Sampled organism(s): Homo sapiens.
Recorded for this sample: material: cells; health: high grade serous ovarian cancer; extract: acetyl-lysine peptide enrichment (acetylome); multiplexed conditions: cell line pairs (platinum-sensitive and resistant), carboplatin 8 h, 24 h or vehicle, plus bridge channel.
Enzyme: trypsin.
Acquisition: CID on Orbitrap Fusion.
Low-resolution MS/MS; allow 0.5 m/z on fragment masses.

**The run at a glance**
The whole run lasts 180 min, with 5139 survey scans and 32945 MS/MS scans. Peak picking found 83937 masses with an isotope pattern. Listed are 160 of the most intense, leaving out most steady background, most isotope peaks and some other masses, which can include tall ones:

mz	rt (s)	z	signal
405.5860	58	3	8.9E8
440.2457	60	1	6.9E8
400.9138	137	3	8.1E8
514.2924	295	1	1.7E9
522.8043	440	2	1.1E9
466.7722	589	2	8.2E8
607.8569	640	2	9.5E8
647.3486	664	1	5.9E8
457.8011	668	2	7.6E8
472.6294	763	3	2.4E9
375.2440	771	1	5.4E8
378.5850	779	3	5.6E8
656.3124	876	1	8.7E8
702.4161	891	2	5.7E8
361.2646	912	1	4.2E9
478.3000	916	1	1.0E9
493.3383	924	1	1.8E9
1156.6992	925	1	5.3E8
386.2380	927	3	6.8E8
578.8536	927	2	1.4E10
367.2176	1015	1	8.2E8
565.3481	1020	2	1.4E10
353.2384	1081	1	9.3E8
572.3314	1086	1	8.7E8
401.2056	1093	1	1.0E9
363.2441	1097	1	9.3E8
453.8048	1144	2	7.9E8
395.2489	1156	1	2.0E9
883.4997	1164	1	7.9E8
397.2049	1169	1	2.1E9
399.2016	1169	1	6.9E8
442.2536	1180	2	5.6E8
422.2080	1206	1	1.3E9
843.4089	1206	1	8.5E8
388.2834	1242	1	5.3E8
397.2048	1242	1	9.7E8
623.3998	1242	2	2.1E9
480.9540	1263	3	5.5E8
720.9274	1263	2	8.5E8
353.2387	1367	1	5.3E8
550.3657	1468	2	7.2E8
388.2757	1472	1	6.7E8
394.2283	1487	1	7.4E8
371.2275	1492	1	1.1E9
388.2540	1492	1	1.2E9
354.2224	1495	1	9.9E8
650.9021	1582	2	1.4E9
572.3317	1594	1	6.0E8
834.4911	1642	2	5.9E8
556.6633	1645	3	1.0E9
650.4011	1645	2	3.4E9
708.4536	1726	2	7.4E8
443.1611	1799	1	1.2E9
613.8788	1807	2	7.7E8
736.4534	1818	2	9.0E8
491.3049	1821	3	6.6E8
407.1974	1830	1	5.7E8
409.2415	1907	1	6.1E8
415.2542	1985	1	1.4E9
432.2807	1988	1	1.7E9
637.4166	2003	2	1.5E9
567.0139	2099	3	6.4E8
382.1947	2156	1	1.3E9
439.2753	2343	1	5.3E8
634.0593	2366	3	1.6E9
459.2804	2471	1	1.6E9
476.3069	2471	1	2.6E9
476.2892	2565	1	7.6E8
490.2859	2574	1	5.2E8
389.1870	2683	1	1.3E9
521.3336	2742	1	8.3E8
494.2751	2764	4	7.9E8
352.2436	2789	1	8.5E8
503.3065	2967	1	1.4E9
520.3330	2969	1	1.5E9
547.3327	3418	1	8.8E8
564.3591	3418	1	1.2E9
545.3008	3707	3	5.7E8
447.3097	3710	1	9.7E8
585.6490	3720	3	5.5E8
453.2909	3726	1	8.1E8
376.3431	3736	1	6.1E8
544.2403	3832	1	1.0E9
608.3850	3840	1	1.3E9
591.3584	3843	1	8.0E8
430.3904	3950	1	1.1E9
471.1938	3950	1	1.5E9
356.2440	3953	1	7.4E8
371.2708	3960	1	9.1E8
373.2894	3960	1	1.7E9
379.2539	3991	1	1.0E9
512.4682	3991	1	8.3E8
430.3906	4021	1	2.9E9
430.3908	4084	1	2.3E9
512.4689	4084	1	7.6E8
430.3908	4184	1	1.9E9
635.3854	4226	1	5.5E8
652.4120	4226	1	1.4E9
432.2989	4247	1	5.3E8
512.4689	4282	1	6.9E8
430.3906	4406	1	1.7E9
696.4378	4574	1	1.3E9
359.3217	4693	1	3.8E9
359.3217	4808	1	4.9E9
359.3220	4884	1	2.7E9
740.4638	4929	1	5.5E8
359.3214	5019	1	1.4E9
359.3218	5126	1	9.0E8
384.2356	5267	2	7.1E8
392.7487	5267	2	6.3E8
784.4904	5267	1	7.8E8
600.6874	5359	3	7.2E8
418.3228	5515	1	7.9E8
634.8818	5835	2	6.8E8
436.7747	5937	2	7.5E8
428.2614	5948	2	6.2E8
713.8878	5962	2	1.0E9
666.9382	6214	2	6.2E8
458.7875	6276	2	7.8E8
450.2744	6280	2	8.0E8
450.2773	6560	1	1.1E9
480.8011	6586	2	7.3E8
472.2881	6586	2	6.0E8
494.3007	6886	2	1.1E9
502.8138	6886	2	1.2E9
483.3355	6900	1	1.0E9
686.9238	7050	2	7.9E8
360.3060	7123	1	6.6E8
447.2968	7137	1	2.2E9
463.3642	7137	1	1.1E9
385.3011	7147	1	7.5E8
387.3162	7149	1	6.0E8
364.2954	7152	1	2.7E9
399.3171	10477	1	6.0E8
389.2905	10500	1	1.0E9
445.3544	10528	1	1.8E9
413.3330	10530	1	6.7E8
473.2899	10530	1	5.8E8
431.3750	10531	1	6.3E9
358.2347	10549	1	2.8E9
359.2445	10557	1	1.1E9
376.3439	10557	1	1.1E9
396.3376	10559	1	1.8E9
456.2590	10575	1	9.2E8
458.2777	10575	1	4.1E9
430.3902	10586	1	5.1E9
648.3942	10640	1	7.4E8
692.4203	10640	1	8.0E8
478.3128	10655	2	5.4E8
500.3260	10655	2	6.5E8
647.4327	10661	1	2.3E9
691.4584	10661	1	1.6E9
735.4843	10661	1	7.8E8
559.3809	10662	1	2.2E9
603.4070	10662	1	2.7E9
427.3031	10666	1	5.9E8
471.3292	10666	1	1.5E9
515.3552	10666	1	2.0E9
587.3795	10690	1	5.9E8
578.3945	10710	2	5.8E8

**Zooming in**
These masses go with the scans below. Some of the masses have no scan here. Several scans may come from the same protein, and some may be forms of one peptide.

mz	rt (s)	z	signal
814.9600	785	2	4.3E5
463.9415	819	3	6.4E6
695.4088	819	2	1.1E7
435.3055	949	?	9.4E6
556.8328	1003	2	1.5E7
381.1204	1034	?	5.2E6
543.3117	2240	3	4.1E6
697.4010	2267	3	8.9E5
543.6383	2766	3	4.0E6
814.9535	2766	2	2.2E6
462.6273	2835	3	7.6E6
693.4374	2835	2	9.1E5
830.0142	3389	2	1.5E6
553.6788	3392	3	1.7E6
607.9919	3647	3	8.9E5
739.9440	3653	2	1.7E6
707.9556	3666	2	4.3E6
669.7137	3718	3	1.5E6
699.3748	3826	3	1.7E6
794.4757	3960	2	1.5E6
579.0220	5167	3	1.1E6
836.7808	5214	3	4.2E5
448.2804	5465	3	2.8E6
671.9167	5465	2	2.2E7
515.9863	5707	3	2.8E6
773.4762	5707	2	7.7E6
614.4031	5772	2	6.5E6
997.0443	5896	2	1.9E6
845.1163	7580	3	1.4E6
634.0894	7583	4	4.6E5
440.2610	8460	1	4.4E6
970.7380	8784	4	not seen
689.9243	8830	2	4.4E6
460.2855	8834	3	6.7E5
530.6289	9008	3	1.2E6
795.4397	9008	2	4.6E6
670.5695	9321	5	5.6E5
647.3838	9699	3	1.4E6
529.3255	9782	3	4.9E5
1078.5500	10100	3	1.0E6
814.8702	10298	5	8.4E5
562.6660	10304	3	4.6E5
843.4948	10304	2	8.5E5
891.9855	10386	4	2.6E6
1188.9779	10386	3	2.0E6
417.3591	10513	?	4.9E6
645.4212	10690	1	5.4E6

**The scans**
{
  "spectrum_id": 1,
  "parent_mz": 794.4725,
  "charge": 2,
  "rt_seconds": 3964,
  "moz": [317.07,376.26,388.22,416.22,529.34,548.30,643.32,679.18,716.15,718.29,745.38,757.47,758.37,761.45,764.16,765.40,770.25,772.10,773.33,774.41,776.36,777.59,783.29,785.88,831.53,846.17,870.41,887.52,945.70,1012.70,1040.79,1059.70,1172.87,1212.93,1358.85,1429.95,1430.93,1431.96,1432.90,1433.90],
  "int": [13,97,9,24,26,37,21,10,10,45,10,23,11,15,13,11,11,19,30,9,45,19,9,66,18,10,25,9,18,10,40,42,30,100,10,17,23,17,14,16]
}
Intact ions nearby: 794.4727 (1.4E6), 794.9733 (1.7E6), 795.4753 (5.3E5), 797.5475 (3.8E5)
Rank 1: [+229.1629]-SVLNNLK[+42.0106]GDK[+229.1629]
ID confidence: 0.90
Protein: General transcription factor IIE subunit 1 (GTF2E1, P29083)
Peak assignments: 317.07 (b1), 376.26 (y1), 388.22 (a2), 416.22 (b2), 529.34 (b3), 548.30 (y3), 643.32 (b4), 718.29 (y4), 757.47 (b5), 758.37 (b5 M+1), 785.88 (parent-H2O++), 831.53 (y5), 870.41 (b6), 945.70 (y6), 1012.70 (a7), 1040.79 (b7), 1059.70 (y7), 1172.87 (y8), 1212.93 (b9)

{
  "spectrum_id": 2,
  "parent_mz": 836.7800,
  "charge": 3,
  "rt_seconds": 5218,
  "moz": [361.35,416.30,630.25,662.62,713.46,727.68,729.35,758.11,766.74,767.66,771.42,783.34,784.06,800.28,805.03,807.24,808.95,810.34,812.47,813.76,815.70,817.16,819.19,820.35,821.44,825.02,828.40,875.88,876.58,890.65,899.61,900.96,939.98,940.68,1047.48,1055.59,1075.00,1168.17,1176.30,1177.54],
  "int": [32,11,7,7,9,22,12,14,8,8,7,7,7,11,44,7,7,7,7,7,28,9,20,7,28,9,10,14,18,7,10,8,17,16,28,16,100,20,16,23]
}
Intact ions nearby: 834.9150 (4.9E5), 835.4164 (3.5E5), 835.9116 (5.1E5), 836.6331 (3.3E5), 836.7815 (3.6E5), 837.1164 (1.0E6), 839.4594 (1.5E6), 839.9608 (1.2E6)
Rank 1: [+229.1629]-ADSLLAVVK[+42.0106]REPAEQPGDGER
ID confidence: 0.90
Protein: Scaffold attachment factor B1 (SAFB, Q15424) (or a close relative)
Peak assignments: 361.35 (y3), 416.30 (b2), 630.25 (y6), 727.68 (b11++), 729.35 (b5), 805.03 (y14++), 875.88 (b14++), 890.65 (y16++), 899.61 (b7), 939.98 (b15++), 1047.48 (y19++), 1055.59 (y10), 1075.00 (b18++)

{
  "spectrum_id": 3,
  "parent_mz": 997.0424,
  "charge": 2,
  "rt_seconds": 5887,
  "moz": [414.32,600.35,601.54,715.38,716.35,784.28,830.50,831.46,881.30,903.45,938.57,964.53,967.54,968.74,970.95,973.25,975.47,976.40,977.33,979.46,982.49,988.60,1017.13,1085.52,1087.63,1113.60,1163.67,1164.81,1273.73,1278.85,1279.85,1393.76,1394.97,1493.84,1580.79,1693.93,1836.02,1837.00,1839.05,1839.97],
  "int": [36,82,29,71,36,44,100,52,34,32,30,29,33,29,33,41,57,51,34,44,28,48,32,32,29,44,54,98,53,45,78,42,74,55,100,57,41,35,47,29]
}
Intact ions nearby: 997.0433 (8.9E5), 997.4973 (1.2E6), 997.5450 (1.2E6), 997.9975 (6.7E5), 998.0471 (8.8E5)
Rank 1: [+229.1629]-ALADDDFLTVTGK[+42.0106]TVR
ID confidence: 0.90
Protein: DNA replication licensing factor MCM4 (MCM4, P33991)
Peak assignments: 414.32 (b2), 600.35 (b4), 601.54 (b4 M+1), 715.38 (b5), 716.35 (b5 M+1), 830.50 (b6), 831.46 (b6 M+1), 903.45 (y8), 1163.67 (y10), 1278.85 (y11), 1393.76 (y12)

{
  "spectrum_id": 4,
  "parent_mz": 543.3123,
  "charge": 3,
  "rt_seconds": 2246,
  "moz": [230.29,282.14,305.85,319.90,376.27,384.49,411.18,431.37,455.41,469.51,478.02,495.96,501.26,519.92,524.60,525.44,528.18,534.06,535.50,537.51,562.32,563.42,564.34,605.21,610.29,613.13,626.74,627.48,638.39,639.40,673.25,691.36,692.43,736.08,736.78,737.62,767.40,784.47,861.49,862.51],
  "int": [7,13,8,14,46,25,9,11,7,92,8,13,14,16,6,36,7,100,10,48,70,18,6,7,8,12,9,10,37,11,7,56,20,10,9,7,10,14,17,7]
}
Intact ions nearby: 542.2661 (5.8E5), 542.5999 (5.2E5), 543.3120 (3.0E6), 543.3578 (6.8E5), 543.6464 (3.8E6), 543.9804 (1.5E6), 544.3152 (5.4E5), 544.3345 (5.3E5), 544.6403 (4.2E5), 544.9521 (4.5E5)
Rank 1: [+229.1629]-VATHEK[+42.0106]EWK[+229.1629]
ID confidence: 0.99
Protein: Host cell factor 1 (HCFC1, P51610)
Peak assignments: 319.90 (b4++), 376.27 (y1), 384.49 (b5++), 431.37 (y4++), 469.51 (b6++), 495.96 (y5++), 501.26 (b3), 534.06 (b7++), 537.51 (parent-H2O+++), 562.32 (y2), 563.42 (y2 M+1), 626.74 (b8++), 638.39 (b4), 639.40 (b4 M+1), 691.36 (y3), 692.43 (y3 M+1), 767.40 (b5), 861.49 (y4), 862.51 (y4 M+1)

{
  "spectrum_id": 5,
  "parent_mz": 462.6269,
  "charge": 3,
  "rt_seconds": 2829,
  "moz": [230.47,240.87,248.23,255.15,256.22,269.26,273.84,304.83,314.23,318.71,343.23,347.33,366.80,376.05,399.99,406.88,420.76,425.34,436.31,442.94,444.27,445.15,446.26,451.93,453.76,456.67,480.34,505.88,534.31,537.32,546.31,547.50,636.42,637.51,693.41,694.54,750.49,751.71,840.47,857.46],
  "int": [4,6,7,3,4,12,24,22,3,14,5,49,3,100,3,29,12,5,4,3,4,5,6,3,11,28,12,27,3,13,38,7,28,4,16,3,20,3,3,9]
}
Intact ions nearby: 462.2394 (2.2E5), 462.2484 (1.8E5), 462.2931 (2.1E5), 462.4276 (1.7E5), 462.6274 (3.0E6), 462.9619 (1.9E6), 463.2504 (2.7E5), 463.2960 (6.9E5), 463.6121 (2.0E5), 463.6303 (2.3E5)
Rank 1: [+229.1629]-IHGVGFK[+42.0106]K[+229.1629]
ID confidence: 0.99
Protein: Large ribosomal subunit protein eL31 (RPL31, P62899)
Peak assignments: 269.26 (b3++), 273.84 (y2++), 318.71 (b4++), 343.23 (b1), 347.33 (b5++), 376.05 (y4++), 420.76 (b6++), 425.34 (y5++), 453.76 (y6++), 456.67 (parent-H2O+++), 480.34 (b2), 505.88 (b7++), 537.32 (b3), 546.31 (y2), 547.50 (y2 M+1), 636.42 (b4), 637.51 (b4 M+1), 693.41 (y3 or b5), 750.49 (y4), 840.47 (b6)

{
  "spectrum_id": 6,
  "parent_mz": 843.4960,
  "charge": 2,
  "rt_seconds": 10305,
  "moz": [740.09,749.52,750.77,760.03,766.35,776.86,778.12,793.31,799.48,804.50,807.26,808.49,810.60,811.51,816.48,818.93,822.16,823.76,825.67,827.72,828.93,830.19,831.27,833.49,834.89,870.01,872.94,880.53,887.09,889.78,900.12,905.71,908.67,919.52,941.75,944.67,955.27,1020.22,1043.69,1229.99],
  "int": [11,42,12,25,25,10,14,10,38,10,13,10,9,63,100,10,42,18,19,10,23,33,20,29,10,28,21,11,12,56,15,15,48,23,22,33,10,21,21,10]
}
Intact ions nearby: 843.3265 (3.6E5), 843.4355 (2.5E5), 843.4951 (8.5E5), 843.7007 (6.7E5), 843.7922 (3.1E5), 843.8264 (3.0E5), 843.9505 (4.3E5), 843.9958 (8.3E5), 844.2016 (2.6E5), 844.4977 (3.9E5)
Rank 1: [+229.1629]-NLYFLYLIELR
ID confidence: 0.90
Protein: ERO1-like protein alpha (ERO1A, Q96HE7) (or a close relative)
Peak assignments: 749.52 (b4-H2O), 880.53 (b5), 919.52 (y7), 1043.69 (b6)

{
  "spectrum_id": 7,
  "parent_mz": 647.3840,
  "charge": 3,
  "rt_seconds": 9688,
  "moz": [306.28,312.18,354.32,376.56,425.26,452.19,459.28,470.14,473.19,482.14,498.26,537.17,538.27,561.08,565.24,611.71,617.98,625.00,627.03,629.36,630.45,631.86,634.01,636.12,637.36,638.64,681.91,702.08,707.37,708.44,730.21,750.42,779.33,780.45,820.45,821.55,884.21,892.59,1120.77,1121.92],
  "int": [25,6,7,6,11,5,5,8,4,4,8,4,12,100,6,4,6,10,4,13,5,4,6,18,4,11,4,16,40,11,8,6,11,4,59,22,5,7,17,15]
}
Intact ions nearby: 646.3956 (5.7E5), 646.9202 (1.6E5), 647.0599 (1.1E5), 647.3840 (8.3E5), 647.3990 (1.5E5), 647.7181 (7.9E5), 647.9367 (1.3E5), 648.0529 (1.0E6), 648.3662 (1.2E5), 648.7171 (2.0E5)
Rank 1: [+229.1629]-TAAYAIPMLQLLLHR
ID confidence: 0.99
Protein: Probable ATP-dependent RNA helicase DDX56 (DDX56, Q9NY93)
Peak assignments: 312.18 (y2), 425.26 (y3), 459.28 (b7++), 473.19 (b3), 538.27 (y4), 561.08 (y9++), 702.08 (b11++), 707.37 (b5), 708.44 (b5 M+1), 779.33 (y6), 780.45 (y6 M+1), 820.45 (b6), 821.55 (b6 M+1), 892.59 (y7), 1120.77 (y9), 1121.92 (y9 M+1)

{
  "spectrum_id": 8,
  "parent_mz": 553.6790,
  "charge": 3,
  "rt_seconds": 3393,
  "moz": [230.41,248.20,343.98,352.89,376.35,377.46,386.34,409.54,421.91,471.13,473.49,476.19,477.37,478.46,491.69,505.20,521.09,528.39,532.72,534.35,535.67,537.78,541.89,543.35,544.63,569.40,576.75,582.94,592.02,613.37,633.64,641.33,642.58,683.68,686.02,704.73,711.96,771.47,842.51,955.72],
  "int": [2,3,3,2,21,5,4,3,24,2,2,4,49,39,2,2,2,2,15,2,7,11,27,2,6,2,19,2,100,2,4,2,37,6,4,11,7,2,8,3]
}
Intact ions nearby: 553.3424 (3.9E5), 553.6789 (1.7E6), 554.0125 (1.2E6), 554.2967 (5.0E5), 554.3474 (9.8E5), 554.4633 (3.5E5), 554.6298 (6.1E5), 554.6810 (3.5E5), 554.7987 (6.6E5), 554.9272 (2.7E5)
Rank 1: [+229.1629]-AAAK[+42.0106]SAALQVTK[+229.1629]
ID confidence: 0.99
Protein: Proline-rich protein PRCC (PRCC, Q92733)
Peak assignments: 352.89 (y4++), 376.35 (y1), 377.46 (y1 M+1), 386.34 (b6++), 409.54 (y5++), 421.91 (b7++), 477.37 (y2), 576.75 (y3), 592.02 (b10++), 613.37 (b4), 633.64 (b11-H2O++), 642.58 (b11++), 704.73 (y4), 771.47 (b6), 842.51 (b7), 955.72 (b8)

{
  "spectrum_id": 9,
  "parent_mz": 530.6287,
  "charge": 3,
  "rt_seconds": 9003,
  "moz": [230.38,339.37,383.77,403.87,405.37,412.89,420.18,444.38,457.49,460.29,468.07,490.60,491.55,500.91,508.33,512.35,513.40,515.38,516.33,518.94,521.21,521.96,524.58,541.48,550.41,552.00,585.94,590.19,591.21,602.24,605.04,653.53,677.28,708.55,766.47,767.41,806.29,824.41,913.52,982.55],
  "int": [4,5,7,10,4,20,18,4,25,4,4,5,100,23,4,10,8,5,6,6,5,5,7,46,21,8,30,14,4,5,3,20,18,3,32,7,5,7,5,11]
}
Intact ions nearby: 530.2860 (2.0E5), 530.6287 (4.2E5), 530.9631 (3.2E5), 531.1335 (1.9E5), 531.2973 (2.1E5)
Rank 1: [+229.1629]-YLFIFSVANMR
ID confidence: 0.99
Protein: mRNA turnover protein 4 homolog (MRTO4, Q9UKD2)
Peak assignments: 339.37 (y6++), 403.87 (y7-H2O++), 412.89 (y7++), 420.18 (y3), 457.49 (b5++), 460.29 (y8-H2O++), 491.55 (y4 or b6-H2O++), 500.91 (b6++), 541.48 (b7-H2O++), 550.41 (b7++), 585.94 (b8++), 590.19 (y5), 591.21 (y5 M+1), 653.53 (b3), 677.28 (y6), 708.55 (b10++), 766.47 (b4), 767.41 (b4 M+1), 824.41 (y7), 913.52 (b5), 982.55 (b6-H2O)

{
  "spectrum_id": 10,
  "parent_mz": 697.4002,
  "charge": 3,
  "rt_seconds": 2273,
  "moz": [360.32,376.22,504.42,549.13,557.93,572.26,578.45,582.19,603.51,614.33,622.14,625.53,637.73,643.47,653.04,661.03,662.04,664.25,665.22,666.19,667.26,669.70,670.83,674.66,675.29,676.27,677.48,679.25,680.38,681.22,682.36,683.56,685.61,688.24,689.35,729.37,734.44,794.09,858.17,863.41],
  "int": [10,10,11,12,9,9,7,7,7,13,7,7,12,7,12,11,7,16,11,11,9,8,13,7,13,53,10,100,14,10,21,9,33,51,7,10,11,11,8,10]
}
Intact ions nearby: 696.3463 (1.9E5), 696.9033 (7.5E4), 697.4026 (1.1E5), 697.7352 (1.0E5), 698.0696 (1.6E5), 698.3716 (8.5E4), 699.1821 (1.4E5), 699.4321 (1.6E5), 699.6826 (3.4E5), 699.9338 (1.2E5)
Rank 1: [+229.1629]-RIAEK[+42.0106]GSTIETEQK[+229.1629]
ID confidence: 0.90
Protein: Protein enabled homolog (ENAH, Q8N8S7)
Peak assignments: 376.22 (y1), 504.42 (y2), 557.93 (b8++), 614.33 (b9++), 679.25 (b10++), 682.36 (b4-NH3), 683.56 (b4-NH3 M+1), 729.37 (b11++), 734.44 (y4), 794.09 (b12++), 858.17 (b13++), 863.41 (y5)

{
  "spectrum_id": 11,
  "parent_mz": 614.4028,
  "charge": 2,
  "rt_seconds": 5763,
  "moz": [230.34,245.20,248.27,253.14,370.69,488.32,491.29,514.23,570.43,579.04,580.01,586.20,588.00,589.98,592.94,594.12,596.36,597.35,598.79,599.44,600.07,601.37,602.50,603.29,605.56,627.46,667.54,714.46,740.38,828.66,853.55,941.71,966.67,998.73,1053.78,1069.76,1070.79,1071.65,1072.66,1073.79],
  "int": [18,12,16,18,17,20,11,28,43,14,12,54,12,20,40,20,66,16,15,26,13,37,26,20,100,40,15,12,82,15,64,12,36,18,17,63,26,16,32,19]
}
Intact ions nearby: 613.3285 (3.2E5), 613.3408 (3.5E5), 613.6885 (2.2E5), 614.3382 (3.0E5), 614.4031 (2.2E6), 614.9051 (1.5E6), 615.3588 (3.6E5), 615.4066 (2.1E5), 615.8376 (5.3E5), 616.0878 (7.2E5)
Rank 1: [+229.1629]-GLNIILISR
ID confidence: 0.99
Protein: Inactive hydroxysteroid dehydrogenase-like protein 1 (HSDL1, Q3SXM5)
Peak assignments: 488.32 (y4), 514.23 (b3), 599.44 (a4), 601.37 (y5), 605.56 (parent-H2O++), 627.46 (b4), 714.46 (y6), 740.38 (b5), 828.66 (y7), 853.55 (b6), 941.71 (y8), 966.67 (b7), 1053.78 (b8)

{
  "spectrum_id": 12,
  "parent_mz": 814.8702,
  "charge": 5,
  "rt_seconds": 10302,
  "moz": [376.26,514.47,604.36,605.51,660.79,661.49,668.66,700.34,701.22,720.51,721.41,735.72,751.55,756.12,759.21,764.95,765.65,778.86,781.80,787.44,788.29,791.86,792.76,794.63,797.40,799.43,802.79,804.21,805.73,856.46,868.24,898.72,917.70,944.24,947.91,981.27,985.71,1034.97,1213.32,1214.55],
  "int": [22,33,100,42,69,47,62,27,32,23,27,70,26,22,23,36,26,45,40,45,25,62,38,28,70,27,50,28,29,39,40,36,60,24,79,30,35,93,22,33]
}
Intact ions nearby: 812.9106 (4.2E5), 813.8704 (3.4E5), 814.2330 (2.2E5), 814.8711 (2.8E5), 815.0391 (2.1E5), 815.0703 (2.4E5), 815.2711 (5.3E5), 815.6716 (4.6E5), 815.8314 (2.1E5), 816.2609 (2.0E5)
Rank 1: [+229.1629]-LQAAATLTEVANGIESLGVK[+229.1629]PDLPPPPSK[+42.0106]APMK[+229.1629]
ID confidence: 0.90
Protein: Host cell factor 1 (HCFC1, P51610)
Peak assignments: 376.26 (y1), 514.47 (a3), 604.36 (y3), 605.51 (y3 M+1), 720.51 (y16+++), 787.44 (y18+++), 868.24 (y20+++), 898.72 (b7), 1034.97 (b19++), 1213.32 (b20++)

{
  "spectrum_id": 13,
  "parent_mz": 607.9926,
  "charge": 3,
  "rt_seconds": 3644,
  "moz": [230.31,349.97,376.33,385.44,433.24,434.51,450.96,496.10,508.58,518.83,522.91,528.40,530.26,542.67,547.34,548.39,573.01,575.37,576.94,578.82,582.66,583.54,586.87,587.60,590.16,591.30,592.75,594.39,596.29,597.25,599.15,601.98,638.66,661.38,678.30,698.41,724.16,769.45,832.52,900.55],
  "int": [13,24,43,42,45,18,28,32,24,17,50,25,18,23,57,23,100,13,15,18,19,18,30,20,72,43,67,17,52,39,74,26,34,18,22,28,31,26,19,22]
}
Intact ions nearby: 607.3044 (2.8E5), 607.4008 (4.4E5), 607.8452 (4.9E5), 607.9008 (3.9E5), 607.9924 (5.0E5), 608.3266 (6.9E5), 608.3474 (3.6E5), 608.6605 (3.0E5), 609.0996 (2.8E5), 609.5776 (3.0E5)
Rank 1: [+229.1629]-GAAVK[+42.0106]AMDEMNGK[+229.1629]
ID confidence: 0.99
Protein: Heterogeneous nuclear ribonucleoprotein R (HNRNPR, O43390)
Peak assignments: 349.97 (b5++), 376.33 (y1), 385.44 (b6++), 433.24 (y2), 450.96 (b7++), 508.58 (b8++), 528.40 (b4), 530.26 (y3-NH3), 547.34 (y3), 548.39 (y3 M+1), 573.01 (b9++), 601.98 (parent-H2O+++), 638.66 (b10++), 661.38 (y4-NH3), 678.30 (y4), 698.41 (b5), 724.16 (b12++), 769.45 (b6), 900.55 (b7)

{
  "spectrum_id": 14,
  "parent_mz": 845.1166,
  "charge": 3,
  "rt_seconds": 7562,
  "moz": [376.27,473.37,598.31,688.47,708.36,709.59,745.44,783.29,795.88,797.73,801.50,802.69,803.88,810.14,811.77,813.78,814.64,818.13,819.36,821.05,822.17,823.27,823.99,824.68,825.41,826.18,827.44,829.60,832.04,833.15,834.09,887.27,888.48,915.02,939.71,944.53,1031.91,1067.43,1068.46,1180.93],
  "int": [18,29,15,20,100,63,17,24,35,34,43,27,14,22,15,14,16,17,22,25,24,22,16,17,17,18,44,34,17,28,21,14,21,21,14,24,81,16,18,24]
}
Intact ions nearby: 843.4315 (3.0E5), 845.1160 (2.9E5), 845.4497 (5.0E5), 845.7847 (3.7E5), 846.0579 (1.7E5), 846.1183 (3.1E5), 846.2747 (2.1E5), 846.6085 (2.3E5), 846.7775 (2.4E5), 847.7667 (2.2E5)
Rank 1: [+229.1629]-TPFLLSGTSYK[+42.0106]DLMPHDLAR
ID confidence: 0.90
Protein: Trifunctional enzyme subunit beta, mitochondrial (HADHB, P55084)
Peak assignments: 688.47 (b4), 708.36 (y6), 801.50 (b5), 802.69 (b5 M+1), 888.48 (b6), 1067.43 (y9)

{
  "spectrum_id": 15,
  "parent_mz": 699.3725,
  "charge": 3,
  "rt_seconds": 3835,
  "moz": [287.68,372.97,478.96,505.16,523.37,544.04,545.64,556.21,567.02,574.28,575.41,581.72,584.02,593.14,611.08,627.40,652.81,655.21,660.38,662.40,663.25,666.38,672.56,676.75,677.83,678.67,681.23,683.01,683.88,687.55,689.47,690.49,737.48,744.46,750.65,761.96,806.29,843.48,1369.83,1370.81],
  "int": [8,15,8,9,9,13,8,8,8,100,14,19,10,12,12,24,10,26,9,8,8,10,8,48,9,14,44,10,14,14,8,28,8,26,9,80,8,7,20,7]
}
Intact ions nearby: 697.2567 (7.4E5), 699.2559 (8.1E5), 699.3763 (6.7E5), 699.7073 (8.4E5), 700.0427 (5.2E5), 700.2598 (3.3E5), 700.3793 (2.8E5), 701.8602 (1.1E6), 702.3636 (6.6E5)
Rank 1: [+229.1629]-NTEDLQC[+57.0215]YVK[+42.0106]PTK[+229.1629]
ID confidence: 0.98
Protein: Protein Jade-3 (JADE3, Q92613)
Peak assignments: 372.97 (y4++), 556.21 (b3-H2O or y3-H2O), 574.28 (y3 or b3), 584.02 (y7++), 627.40 (b8++), 676.75 (b9++), 689.47 (b4), 744.46 (y4), 761.96 (y10++ or b10++), 843.48 (y5)

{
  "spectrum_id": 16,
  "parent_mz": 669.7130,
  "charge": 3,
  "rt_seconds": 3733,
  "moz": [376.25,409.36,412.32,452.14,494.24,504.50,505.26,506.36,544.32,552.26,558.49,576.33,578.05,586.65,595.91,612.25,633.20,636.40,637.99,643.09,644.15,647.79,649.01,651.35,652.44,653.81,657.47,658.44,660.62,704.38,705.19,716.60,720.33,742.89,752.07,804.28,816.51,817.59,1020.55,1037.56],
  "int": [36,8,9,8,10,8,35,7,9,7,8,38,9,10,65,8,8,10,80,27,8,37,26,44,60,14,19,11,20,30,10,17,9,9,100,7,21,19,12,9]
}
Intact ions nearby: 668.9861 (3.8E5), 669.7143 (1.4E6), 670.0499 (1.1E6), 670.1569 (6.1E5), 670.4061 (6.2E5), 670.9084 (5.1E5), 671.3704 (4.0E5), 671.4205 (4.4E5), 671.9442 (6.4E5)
Rank 1: [+229.1629]-GGTGFAGSGVK[+42.0106]LQAEK[+229.1629]
ID confidence: 0.99
Protein: Nitric oxide synthase-interacting protein (NOSIP, Q9Y314)
Peak assignments: 376.25 (y1), 409.36 (y5++), 452.14 (b9-H2O++), 494.24 (y6++), 505.26 (y2), 506.36 (y2 M+1), 576.33 (y3), 595.91 (b11++), 652.44 (b12++), 704.38 (y4), 705.19 (y4 M+1), 716.60 (b13++), 720.33 (b6), 742.89 (b14-H2O++), 752.07 (b14++), 816.51 (b15++), 1020.55 (b10)

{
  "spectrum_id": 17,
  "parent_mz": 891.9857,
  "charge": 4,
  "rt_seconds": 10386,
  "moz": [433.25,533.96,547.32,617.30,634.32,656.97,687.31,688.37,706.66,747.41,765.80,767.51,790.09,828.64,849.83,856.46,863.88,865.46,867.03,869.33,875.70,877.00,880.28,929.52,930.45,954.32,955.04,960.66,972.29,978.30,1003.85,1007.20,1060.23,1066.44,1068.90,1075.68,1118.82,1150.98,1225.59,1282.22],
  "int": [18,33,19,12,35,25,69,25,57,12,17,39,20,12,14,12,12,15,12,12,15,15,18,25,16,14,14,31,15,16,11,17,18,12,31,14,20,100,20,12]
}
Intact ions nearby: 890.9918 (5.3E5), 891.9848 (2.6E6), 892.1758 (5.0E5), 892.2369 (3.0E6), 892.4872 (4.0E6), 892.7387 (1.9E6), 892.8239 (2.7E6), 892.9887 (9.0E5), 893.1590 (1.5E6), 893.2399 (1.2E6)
Rank 1: [+229.1629]-VGETAPPNAYTVTDLVEYSIVIQQLSNGK[+229.1629]
ID confidence: 0.90
Protein: Dolichyl-diphosphooligosaccharide--protein glycosyltransferase 48 kDa subunit (DDOST, P39656)
Peak assignments: 433.25 (y2), 533.96 (b9++), 547.32 (y3), 617.30 (y4-NH3), 634.32 (y4), 687.31 (b5), 688.37 (b5 M+1), 747.41 (y5), 790.09 (y12++), 929.52 (b16++), 960.66 (y15++), 1066.44 (b9), 1068.90 (y17++), 1075.68 (b18++), 1225.59 (b21++)

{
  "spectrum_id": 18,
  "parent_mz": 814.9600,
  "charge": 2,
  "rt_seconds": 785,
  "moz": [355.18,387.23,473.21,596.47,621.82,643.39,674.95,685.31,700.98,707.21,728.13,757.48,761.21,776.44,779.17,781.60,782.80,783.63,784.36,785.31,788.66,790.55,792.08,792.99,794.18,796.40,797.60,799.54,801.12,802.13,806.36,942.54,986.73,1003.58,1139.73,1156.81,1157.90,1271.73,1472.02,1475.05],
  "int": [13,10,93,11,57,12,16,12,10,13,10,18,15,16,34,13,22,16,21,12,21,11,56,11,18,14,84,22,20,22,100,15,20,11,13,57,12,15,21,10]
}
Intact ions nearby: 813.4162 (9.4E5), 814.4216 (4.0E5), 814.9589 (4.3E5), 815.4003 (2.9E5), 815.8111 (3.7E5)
Rank 1: [+229.1629]-QNNTNANK[+42.0106]PK[+229.1629]
ID confidence: 0.99
Protein: Nuclear receptor coactivator 6 (NCOA6, Q14686)
Peak assignments: 473.21 (y2), 643.39 (y3), 757.48 (y4), 784.36 (b5-NH3), 785.31 (b5-NH3 M+1), 806.36 (parent-H2O++), 942.54 (y6), 986.73 (b7), 1139.73 (y8-H2O or b8-NH3), 1156.81 (b8), 1157.90 (b8 M+1), 1271.73 (y9)

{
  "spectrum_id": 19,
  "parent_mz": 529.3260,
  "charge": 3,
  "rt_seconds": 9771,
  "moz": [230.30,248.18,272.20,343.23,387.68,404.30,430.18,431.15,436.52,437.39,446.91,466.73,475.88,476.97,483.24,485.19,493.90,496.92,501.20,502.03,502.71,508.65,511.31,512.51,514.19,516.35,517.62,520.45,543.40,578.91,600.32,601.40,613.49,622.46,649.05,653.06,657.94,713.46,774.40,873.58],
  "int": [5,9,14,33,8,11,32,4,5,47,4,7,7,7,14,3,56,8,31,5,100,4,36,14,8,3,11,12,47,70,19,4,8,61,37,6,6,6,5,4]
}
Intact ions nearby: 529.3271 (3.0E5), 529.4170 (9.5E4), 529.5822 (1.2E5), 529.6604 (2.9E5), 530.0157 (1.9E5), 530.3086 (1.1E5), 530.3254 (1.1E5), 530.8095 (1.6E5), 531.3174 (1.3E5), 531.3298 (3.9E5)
Rank 1: [+229.1629]-AAAFLAVLVASAPR
ID confidence: 0.99
Protein: Beta-1,3-galactosyltransferase 6 (B3GALT6, Q96L58)
Peak assignments: 272.20 (y2), 343.23 (y3), 387.68 (b6++), 430.18 (y4), 431.15 (y4 M+1), 437.39 (b7++), 483.24 (y5-H2O), 493.90 (b8++), 501.20 (y5), 502.03 (y5 M+1), 543.40 (b9++), 578.91 (b10++), 600.32 (y6), 601.40 (y6 M+1), 613.49 (b11-H2O++), 622.46 (b11++), 649.05 (b12-H2O++), 657.94 (b12++), 713.46 (y7), 774.40 (b6), 873.58 (b7)

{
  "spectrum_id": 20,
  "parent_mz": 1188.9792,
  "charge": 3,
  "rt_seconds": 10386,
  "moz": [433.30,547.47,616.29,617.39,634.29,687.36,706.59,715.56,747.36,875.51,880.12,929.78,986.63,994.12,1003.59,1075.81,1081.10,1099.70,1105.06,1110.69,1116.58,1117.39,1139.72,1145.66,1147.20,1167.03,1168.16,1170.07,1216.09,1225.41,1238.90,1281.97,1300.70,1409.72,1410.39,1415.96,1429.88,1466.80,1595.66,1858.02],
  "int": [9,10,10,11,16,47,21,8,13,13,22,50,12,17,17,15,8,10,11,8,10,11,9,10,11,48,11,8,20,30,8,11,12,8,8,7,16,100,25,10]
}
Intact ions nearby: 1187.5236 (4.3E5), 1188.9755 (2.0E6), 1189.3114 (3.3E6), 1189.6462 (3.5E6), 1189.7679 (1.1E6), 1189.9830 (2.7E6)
The same neutral mass as scan 17, in a different charge state and at about the same time. Recurring here: that scan's b5, b16++, b18++, b21++, y2, y3, y4 and y5.
Rank 1: [+229.1629]-VGETAPPNAYTVTDLVEYSIVIQQLSNGK[+229.1629]
ID confidence: 0.99
Protein: Dolichyl-diphosphooligosaccharide--protein glycosyltransferase 48 kDa subunit (DDOST, P39656)
Peak assignments: 433.30 (y2), 547.47 (y3), 616.29 (b4), 617.39 (y4-NH3), 634.29 (y4), 687.36 (b5), 715.56 (b12++), 747.36 (y5), 875.51 (y6), 880.12 (b15++), 929.78 (b16++), 986.63 (y7-NH3), 994.12 (b17++), 1003.59 (y7), 1075.81 (b18++), 1099.70 (y8-NH3), 1116.58 (y8), 1167.03 (b20-H2O++), 1216.09 (b21-H2O++), 1225.41 (b21++), 1281.97 (b22++), 1409.72 (b24++), 1415.96 (y11), 1429.88 (b12), 1595.66 (b28++), 1858.02 (b16)

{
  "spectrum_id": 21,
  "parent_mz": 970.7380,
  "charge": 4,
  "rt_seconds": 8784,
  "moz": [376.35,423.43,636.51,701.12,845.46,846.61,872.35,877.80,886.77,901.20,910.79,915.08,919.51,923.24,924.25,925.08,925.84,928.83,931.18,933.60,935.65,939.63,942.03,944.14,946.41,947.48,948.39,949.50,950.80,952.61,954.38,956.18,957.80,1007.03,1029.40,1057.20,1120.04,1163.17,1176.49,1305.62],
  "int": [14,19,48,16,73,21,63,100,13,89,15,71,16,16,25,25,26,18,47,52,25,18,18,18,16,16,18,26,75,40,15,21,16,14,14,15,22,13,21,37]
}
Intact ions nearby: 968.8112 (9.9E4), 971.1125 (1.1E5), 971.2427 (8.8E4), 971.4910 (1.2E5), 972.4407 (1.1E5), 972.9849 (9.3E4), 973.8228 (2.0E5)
Rank 1: [+229.1629]-ETINNLDTSSSDFTILQEIEEPSLEPENEK[+229.1629]
ID confidence: 0.90
Protein: Scaffold attachment factor B1 (SAFB, Q15424)
Peak assignments: 376.35 (y1), 423.43 (y5++), 636.51 (y9++), 701.12 (y10++), 845.46 (y5), 846.61 (y5 M+1), 886.77 (y13++), 950.80 (y14++), 1007.03 (y15++), 1029.40 (b7), 1120.04 (b18++), 1176.49 (b19++), 1305.62 (b21++)

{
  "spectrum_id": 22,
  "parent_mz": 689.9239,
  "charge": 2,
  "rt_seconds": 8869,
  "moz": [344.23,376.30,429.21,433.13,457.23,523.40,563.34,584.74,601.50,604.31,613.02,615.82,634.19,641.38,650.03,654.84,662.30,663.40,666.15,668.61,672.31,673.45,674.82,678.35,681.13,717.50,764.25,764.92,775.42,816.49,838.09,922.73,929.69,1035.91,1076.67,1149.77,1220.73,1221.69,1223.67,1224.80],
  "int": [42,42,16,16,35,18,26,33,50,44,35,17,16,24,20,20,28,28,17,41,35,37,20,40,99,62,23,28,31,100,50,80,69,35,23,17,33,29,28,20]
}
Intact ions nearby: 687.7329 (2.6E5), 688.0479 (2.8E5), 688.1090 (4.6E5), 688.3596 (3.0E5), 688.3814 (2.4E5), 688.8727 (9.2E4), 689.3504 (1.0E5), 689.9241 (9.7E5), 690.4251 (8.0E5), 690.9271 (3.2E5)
Rank 1: [+229.1629]-NLFLVIFQR
ID confidence: 0.99
Protein: Nuclear cap-binding protein subunit 1 (NCBP1, Q09161)
Peak assignments: 344.23 (b1), 429.21 (a2), 433.13 (y3-NH3), 457.23 (b2), 563.34 (y4), 604.31 (b3), 662.30 (y5), 681.13 (parent-H2O++), 717.50 (b4), 775.42 (y6), 816.49 (b5), 922.73 (y7), 929.69 (b6), 1035.91 (y8), 1076.67 (b7)

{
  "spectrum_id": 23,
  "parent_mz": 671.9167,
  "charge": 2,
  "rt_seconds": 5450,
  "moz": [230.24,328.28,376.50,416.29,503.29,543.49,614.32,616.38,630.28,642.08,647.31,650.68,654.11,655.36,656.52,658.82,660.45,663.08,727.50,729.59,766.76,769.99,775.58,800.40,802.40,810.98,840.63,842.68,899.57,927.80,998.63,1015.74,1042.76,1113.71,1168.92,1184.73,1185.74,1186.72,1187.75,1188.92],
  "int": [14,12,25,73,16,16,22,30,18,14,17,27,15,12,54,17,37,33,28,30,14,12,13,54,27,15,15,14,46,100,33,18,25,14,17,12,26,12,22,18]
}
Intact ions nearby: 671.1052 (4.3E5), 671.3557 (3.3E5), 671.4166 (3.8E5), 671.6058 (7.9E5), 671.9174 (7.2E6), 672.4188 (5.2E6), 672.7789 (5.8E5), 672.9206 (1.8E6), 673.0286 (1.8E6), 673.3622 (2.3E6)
Compared with scan 2, this peptide measures about 1165.50 Da lighter. Shared peaks include scan 2's b2, b5 and b7.
Rank 1: [+229.1629]-ADSLLAVVK[+42.0106]R
ID confidence: 0.99
Protein: Scaffold attachment factor B1 (SAFB, Q15424) (or a close relative)
Peak assignments: 328.28 (y2-NH3), 416.29 (b2), 503.29 (b3), 543.49 (y4), 614.32 (y5), 616.38 (b4), 663.08 (parent-H2O++), 727.50 (y6), 729.59 (b5), 800.40 (b6), 840.63 (y7), 899.57 (b7), 927.80 (y8), 998.63 (b8), 1042.76 (y9), 1168.92 (b9)

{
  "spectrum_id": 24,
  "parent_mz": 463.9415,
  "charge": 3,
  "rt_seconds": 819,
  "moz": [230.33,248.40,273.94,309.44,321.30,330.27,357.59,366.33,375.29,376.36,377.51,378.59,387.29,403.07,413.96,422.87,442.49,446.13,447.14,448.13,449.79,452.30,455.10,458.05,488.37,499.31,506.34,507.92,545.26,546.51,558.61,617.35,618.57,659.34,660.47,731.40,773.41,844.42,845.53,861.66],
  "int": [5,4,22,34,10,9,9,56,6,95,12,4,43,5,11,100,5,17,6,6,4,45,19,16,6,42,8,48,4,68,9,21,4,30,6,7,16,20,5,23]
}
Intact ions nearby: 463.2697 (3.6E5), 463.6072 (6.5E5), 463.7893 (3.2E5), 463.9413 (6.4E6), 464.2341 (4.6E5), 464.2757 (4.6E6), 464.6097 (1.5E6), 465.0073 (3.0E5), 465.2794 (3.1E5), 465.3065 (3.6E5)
Rank 1: [+229.1629]-MPSDLAK[+42.0106]K[+229.1629]
ID confidence: 0.90
Protein: ATP-binding cassette sub-family F member 2 (ABCF2, Q9UG63)
Peak assignments: 273.94 (y2++), 309.44 (y3++), 376.36 (y1), 377.51 (y1 M+1), 387.29 (b5++), 413.96 (b6-H2O++), 422.87 (b6++), 506.34 (y7-H2O++), 507.92 (b7++), 545.26 (b3), 546.51 (y2), 617.35 (y3), 773.41 (b5), 844.42 (b6)

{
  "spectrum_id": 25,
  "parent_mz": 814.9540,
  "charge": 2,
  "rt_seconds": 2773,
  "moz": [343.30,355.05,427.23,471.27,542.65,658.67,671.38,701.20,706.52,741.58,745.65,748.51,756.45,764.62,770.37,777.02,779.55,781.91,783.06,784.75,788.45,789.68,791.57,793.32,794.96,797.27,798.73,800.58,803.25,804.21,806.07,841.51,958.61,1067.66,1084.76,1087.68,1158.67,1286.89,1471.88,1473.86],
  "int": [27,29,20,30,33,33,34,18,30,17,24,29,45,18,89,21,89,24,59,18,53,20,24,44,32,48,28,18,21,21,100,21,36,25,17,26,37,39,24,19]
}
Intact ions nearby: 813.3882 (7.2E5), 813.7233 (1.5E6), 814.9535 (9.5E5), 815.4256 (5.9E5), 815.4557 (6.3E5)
Rank 1: [+229.1629]-LQAEK[+42.0106]SRPVMQA
ID confidence: 0.99
Protein: Nitric oxide synthase-interacting protein (NOSIP, Q9Y314)
Peak assignments: 343.30 (b1), 471.27 (b2), 542.65 (b3), 671.38 (b4), 701.20 (y6), 706.52 (b10++), 788.45 (y7), 806.07 (parent-H2O++), 841.51 (b5), 958.61 (y8), 1067.66 (b7-NH3), 1084.76 (b7), 1087.68 (y9), 1158.67 (y10), 1286.89 (y11)

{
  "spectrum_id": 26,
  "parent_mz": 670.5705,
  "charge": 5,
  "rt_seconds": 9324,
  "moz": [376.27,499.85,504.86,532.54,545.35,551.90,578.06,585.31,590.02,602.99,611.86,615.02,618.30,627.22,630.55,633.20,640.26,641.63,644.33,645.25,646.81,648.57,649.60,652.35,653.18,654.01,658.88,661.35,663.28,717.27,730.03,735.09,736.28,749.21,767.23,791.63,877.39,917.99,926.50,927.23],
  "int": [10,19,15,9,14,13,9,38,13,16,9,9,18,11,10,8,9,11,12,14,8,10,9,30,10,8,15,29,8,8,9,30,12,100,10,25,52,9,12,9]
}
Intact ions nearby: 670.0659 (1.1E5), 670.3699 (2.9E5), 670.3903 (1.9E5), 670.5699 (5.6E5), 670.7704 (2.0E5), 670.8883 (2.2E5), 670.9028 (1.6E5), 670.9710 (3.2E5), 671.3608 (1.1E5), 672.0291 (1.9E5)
Rank 1: [+229.1629]-ILVLVSHSQDFLNGVC[+57.0215]TNIIHMHNK[+229.1629] with an M+1 precursor
ID confidence: 0.85
Protein: ATP-binding cassette sub-family F member 2 (ABCF2, Q9UG63)
Peak assignments: 376.27 (y1), 504.86 (y6++), 627.22 (y3), 661.35 (b10++), 735.09 (b11++), 791.63 (b12++), 877.39 (y5-H2O or b14++), 926.50 (b15++)

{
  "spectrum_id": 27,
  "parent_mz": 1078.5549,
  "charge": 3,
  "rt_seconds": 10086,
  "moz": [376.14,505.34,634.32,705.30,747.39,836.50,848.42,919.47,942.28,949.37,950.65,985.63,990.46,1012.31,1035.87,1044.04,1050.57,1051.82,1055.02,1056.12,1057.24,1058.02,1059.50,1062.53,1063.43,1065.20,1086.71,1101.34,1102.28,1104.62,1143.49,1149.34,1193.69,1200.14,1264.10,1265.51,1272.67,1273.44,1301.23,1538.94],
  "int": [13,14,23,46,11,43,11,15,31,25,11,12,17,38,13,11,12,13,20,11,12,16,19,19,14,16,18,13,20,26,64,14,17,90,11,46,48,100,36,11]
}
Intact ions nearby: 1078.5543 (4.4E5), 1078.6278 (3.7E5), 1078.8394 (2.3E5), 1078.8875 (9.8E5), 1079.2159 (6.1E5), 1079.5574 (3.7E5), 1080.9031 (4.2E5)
Rank 1: [+229.1629]-PYGTVTAANSSFLTDGASAMLIMAEEK[+229.1629]
ID confidence: 0.99
Protein: Trifunctional enzyme subunit beta, mitochondrial (HADHB, P55084)
Peak assignments: 376.14 (y1), 505.34 (y2), 634.32 (y3), 705.30 (y4), 747.39 (b5), 836.50 (y5), 848.42 (b6 or y14++), 919.47 (b7), 942.28 (b17++), 949.37 (y6), 985.63 (b18++), 990.46 (b8), 1012.31 (b19-H2O++), 1062.53 (y7), 1063.43 (y7 M+1), 1086.71 (b20++), 1104.62 (b9), 1143.49 (b21++), 1193.69 (y8 or y21++), 1265.51 (b23++), 1538.94 (b13)

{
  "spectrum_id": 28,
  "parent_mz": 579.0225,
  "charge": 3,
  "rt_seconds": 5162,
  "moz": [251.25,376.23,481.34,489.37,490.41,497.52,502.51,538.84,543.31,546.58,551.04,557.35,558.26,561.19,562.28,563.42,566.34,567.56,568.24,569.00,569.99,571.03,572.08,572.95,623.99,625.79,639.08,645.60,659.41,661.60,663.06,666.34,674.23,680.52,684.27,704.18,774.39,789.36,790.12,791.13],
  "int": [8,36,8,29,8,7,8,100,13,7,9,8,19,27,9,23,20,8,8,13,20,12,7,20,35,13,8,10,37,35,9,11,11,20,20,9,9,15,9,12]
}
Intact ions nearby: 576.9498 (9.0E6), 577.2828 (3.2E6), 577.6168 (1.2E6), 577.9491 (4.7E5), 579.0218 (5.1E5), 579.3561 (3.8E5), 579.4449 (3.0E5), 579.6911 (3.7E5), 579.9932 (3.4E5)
Rank 1: [+229.1629]-RDILSFDK[+42.0106]IK[+229.1629]
ID confidence: 0.99
Protein: Scaffold attachment factor B2 (SAFB2, Q14151)
Peak assignments: 251.25 (b2++), 376.23 (y1), 481.34 (b6++), 489.37 (y2), 490.41 (y2 M+1), 538.84 (b7++), 561.19 (y7++), 623.99 (b8++), 659.41 (y3), 680.52 (b9++), 774.39 (y4)

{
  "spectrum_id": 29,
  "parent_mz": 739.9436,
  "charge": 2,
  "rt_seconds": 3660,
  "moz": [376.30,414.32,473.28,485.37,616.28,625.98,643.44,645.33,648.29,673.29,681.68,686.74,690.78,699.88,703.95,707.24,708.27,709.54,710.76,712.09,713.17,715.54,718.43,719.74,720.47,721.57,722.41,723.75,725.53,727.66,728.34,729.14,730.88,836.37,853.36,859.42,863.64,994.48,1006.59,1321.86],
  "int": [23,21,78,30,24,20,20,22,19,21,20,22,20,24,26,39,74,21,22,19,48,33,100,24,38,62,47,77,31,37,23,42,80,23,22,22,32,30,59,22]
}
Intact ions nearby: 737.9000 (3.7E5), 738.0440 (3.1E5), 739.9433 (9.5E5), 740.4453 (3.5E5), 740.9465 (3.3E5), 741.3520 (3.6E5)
Rank 1: [+229.1629]-ALAMGYK[+42.0106]PK[+229.1629]
ID confidence: 0.99
Protein: Trifunctional enzyme subunit beta, mitochondrial (HADHB, P55084)
Peak assignments: 376.30 (y1), 414.32 (b2), 473.28 (y2), 485.37 (b3), 616.28 (b4), 643.44 (y3), 645.33 (a5), 673.29 (b5), 730.88 (parent-H2O++), 836.37 (b6), 863.64 (y5), 994.48 (y6), 1006.59 (b7)

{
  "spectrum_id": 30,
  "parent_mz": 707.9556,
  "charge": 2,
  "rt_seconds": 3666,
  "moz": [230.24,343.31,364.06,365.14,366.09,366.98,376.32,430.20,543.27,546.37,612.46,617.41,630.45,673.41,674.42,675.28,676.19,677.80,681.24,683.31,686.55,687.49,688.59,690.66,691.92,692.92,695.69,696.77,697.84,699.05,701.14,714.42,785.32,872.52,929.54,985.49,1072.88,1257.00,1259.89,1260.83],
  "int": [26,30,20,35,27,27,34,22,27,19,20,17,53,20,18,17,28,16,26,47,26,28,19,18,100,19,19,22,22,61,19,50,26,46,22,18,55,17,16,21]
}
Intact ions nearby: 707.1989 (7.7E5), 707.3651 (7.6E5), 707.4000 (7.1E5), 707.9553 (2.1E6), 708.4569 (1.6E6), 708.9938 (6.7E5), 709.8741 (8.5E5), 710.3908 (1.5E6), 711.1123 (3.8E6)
Rank 1: [+229.1629]-ISLSAPAK[+42.0106]K[+229.1629]
ID confidence: 0.99
Protein: E3 ubiquitin-protein ligase RBBP6 (RBBP6, Q7Z6E9)
Peak assignments: 343.31 (b1), 376.32 (y1), 430.20 (b2), 543.27 (b3), 546.37 (y2), 612.46 (b4-H2O), 617.41 (y3), 630.45 (b4), 673.41 (a5), 683.31 (b5-H2O), 699.05 (parent-H2O++), 714.42 (y4), 785.32 (y5), 872.52 (y6), 985.49 (y7), 1072.88 (y8)

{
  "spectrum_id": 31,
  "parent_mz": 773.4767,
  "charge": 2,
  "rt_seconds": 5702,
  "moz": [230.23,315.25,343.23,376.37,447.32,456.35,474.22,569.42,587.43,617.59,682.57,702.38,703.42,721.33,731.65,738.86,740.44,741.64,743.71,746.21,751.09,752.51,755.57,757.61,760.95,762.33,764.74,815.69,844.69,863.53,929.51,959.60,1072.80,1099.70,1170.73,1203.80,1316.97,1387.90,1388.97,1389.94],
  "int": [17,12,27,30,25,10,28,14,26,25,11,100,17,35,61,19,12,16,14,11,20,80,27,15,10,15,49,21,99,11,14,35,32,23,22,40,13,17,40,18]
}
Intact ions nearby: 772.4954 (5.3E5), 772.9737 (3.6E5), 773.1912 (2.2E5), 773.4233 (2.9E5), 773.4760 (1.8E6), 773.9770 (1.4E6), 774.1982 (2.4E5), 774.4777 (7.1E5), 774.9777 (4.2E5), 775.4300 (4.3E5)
Rank 1: [+229.1629]-LMLDLNK[+42.0106]AK[+229.1629]
ID confidence: 0.99
Protein: Trifunctional enzyme subunit beta, mitochondrial (HADHB, P55084)
Peak assignments: 315.25 (a1), 343.23 (b1), 376.37 (y1), 447.32 (y2), 456.35 (b2-H2O), 474.22 (b2), 569.42 (b3-H2O), 587.43 (b3), 617.59 (y3), 702.38 (b4), 703.42 (b4 M+1), 731.65 (y4), 764.74 (parent-H2O++), 815.69 (b5), 844.69 (y5), 929.51 (b6), 959.60 (y6), 1072.80 (y7), 1099.70 (b7), 1170.73 (b8), 1203.80 (y8)

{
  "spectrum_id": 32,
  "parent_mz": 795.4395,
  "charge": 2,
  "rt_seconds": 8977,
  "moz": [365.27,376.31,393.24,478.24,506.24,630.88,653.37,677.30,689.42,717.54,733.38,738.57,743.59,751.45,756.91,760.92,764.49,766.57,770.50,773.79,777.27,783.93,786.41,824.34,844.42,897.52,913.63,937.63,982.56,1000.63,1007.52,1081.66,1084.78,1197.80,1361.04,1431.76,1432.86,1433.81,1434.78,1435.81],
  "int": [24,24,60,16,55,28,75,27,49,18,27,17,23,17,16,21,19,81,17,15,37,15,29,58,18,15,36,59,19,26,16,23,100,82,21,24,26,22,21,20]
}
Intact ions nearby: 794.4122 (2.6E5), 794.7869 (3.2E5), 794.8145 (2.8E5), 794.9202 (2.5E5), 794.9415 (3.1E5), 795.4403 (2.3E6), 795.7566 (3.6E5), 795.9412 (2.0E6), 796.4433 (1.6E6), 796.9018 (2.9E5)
Same neutral mass as scan 9, at another charge and at about the same time. The peaks in common include that scan's b3, b4, b5, y6 and y7.
Rank 1: [+229.1629]-YLFIFSVANMR
ID confidence: 0.99
Protein: mRNA turnover protein 4 homolog (MRTO4, Q9UKD2)
Peak assignments: 365.27 (a1), 393.24 (b1), 478.24 (a2), 506.24 (b2), 653.37 (b3), 677.30 (y6), 738.57 (a4), 766.57 (b4), 786.41 (parent-H2O++), 824.34 (y7), 913.63 (b5), 937.63 (y8), 982.56 (b6-H2O), 1000.63 (b6), 1081.66 (b7-H2O), 1084.78 (y9), 1197.80 (y10)

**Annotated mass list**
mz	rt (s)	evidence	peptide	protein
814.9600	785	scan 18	[+229.1629]-QNNTNANK[+42.0106]PK[+229.1629]	NCOA6
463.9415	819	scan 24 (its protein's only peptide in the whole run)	[+229.1629]-MPSDLAK[+42.0106]K[+229.1629]	ABCF2 (rests on one peptide)
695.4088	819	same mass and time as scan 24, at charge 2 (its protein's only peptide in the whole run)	[+229.1629]-MPSDLAK[+42.0106]K[+229.1629]	ABCF2 (rests on one peptide)
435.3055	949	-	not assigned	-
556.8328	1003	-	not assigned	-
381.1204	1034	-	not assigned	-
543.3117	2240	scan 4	[+229.1629]-VATHEK[+42.0106]EWK[+229.1629]	HCFC1
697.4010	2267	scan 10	[+229.1629]-RIAEK[+42.0106]GSTIETEQK[+229.1629]	ENAH
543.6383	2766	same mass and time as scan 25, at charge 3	[+229.1629]-LQAEK[+42.0106]SRPVMQA	NOSIP
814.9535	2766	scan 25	[+229.1629]-LQAEK[+42.0106]SRPVMQA	NOSIP
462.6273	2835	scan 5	[+229.1629]-IHGVGFK[+42.0106]K[+229.1629]	RPL31
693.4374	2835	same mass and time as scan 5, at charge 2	[+229.1629]-IHGVGFK[+42.0106]K[+229.1629]	RPL31
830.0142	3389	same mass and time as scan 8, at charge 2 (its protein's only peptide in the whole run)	[+229.1629]-AAAK[+42.0106]SAALQVTK[+229.1629]	PRCC (rests on one peptide)
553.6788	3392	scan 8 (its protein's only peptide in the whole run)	[+229.1629]-AAAK[+42.0106]SAALQVTK[+229.1629]	PRCC (rests on one peptide)
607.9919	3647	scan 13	[+229.1629]-GAAVK[+42.0106]AMDEMNGK[+229.1629]	HNRNPR
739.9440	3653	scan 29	[+229.1629]-ALAMGYK[+42.0106]PK[+229.1629]	HADHB
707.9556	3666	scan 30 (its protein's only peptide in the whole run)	[+229.1629]-ISLSAPAK[+42.0106]K[+229.1629]	RBBP6 (rests on one peptide)
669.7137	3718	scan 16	[+229.1629]-GGTGFAGSGVK[+42.0106]LQAEK[+229.1629]	NOSIP
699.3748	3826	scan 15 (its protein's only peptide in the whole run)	[+229.1629]-NTEDLQC[+57.0215]YVK[+42.0106]PTK[+229.1629]	JADE3 (rests on one peptide)
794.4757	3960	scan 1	[+229.1629]-SVLNNLK[+42.0106]GDK[+229.1629]	GTF2E1
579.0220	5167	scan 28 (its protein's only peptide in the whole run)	[+229.1629]-RDILSFDK[+42.0106]IK[+229.1629]	SAFB2 (rests on one peptide)
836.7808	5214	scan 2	[+229.1629]-ADSLLAVVK[+42.0106]REPAEQPGDGER	SAFB (or a close relative)
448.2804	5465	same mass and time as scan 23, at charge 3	[+229.1629]-ADSLLAVVK[+42.0106]R	SAFB (or a close relative)
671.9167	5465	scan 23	[+229.1629]-ADSLLAVVK[+42.0106]R	SAFB (or a close relative)
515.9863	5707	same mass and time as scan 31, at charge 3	[+229.1629]-LMLDLNK[+42.0106]AK[+229.1629]	HADHB
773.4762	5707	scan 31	[+229.1629]-LMLDLNK[+42.0106]AK[+229.1629]	HADHB
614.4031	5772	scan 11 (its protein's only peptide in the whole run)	[+229.1629]-GLNIILISR	HSDL1 (rests on one peptide)
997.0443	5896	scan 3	[+229.1629]-ALADDDFLTVTGK[+42.0106]TVR	MCM4
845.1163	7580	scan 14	[+229.1629]-TPFLLSGTSYK[+42.0106]DLMPHDLAR	HADHB
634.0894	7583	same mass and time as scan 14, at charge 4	[+229.1629]-TPFLLSGTSYK[+42.0106]DLMPHDLAR	HADHB
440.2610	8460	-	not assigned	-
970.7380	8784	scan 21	[+229.1629]-ETINNLDTSSSDFTILQEIEEPSLEPENEK[+229.1629]	SAFB
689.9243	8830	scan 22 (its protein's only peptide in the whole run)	[+229.1629]-NLFLVIFQR	NCBP1 (rests on one peptide)
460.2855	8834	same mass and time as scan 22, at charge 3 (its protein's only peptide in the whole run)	[+229.1629]-NLFLVIFQR	NCBP1 (rests on one peptide)
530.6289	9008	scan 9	[+229.1629]-YLFIFSVANMR	MRTO4
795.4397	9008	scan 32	[+229.1629]-YLFIFSVANMR	MRTO4
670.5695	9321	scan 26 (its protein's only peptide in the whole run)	[+229.1629]-ILVLVSHSQDFLNGVC[+57.0215]TNIIHMHNK[+229.1629] with an M+1 precursor	ABCF2 (rests on one peptide)
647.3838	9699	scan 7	[+229.1629]-TAAYAIPMLQLLLHR	DDX56
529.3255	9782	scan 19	[+229.1629]-AAAFLAVLVASAPR	B3GALT6
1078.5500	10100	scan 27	[+229.1629]-PYGTVTAANSSFLTDGASAMLIMAEEK[+229.1629]	HADHB
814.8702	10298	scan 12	[+229.1629]-LQAAATLTEVANGIESLGVK[+229.1629]PDLPPPPSK[+42.0106]APMK[+229.1629]	HCFC1
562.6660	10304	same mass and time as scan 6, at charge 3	[+229.1629]-NLYFLYLIELR	ERO1A (or a close relative)
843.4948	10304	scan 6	[+229.1629]-NLYFLYLIELR	ERO1A (or a close relative)
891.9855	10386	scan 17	[+229.1629]-VGETAPPNAYTVTDLVEYSIVIQQLSNGK[+229.1629]	DDOST
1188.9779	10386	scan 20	[+229.1629]-VGETAPPNAYTVTDLVEYSIVIQQLSNGK[+229.1629]	DDOST
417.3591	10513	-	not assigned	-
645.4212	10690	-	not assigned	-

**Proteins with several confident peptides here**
- Scans 2, 21 and 23: 3 peptides of Scaffold attachment factor B1 (SAFB, Q15424). These scans cover residues 187-216 and 286-306 of its 915 residues. 2 of the peptides could also come from a close relative.
- Scans 4 and 12: 2 peptides of Host cell factor 1 (HCFC1, P51610). These scans cover residues 283-291 and 1775-1807 of its 2035 residues.
- Scans 14, 27, 29 and 31: 4 peptides of Trifunctional enzyme subunit beta, mitochondrial (HADHB, P55084). These scans cover residues 62-81, 182-190 and 299-334 of its 474 residues.
- Scans 16 and 25: 2 peptides of Nitric oxide synthase-interacting protein (NOSIP, Q9Y314). These scans cover residues 279-301 of its 301 residues.
- Scans 24 and 26: 2 peptides of ATP-binding cassette sub-family F member 2 (ABCF2, Q9UG63). These scans cover residues 1-8 and 277-301 of its 623 residues.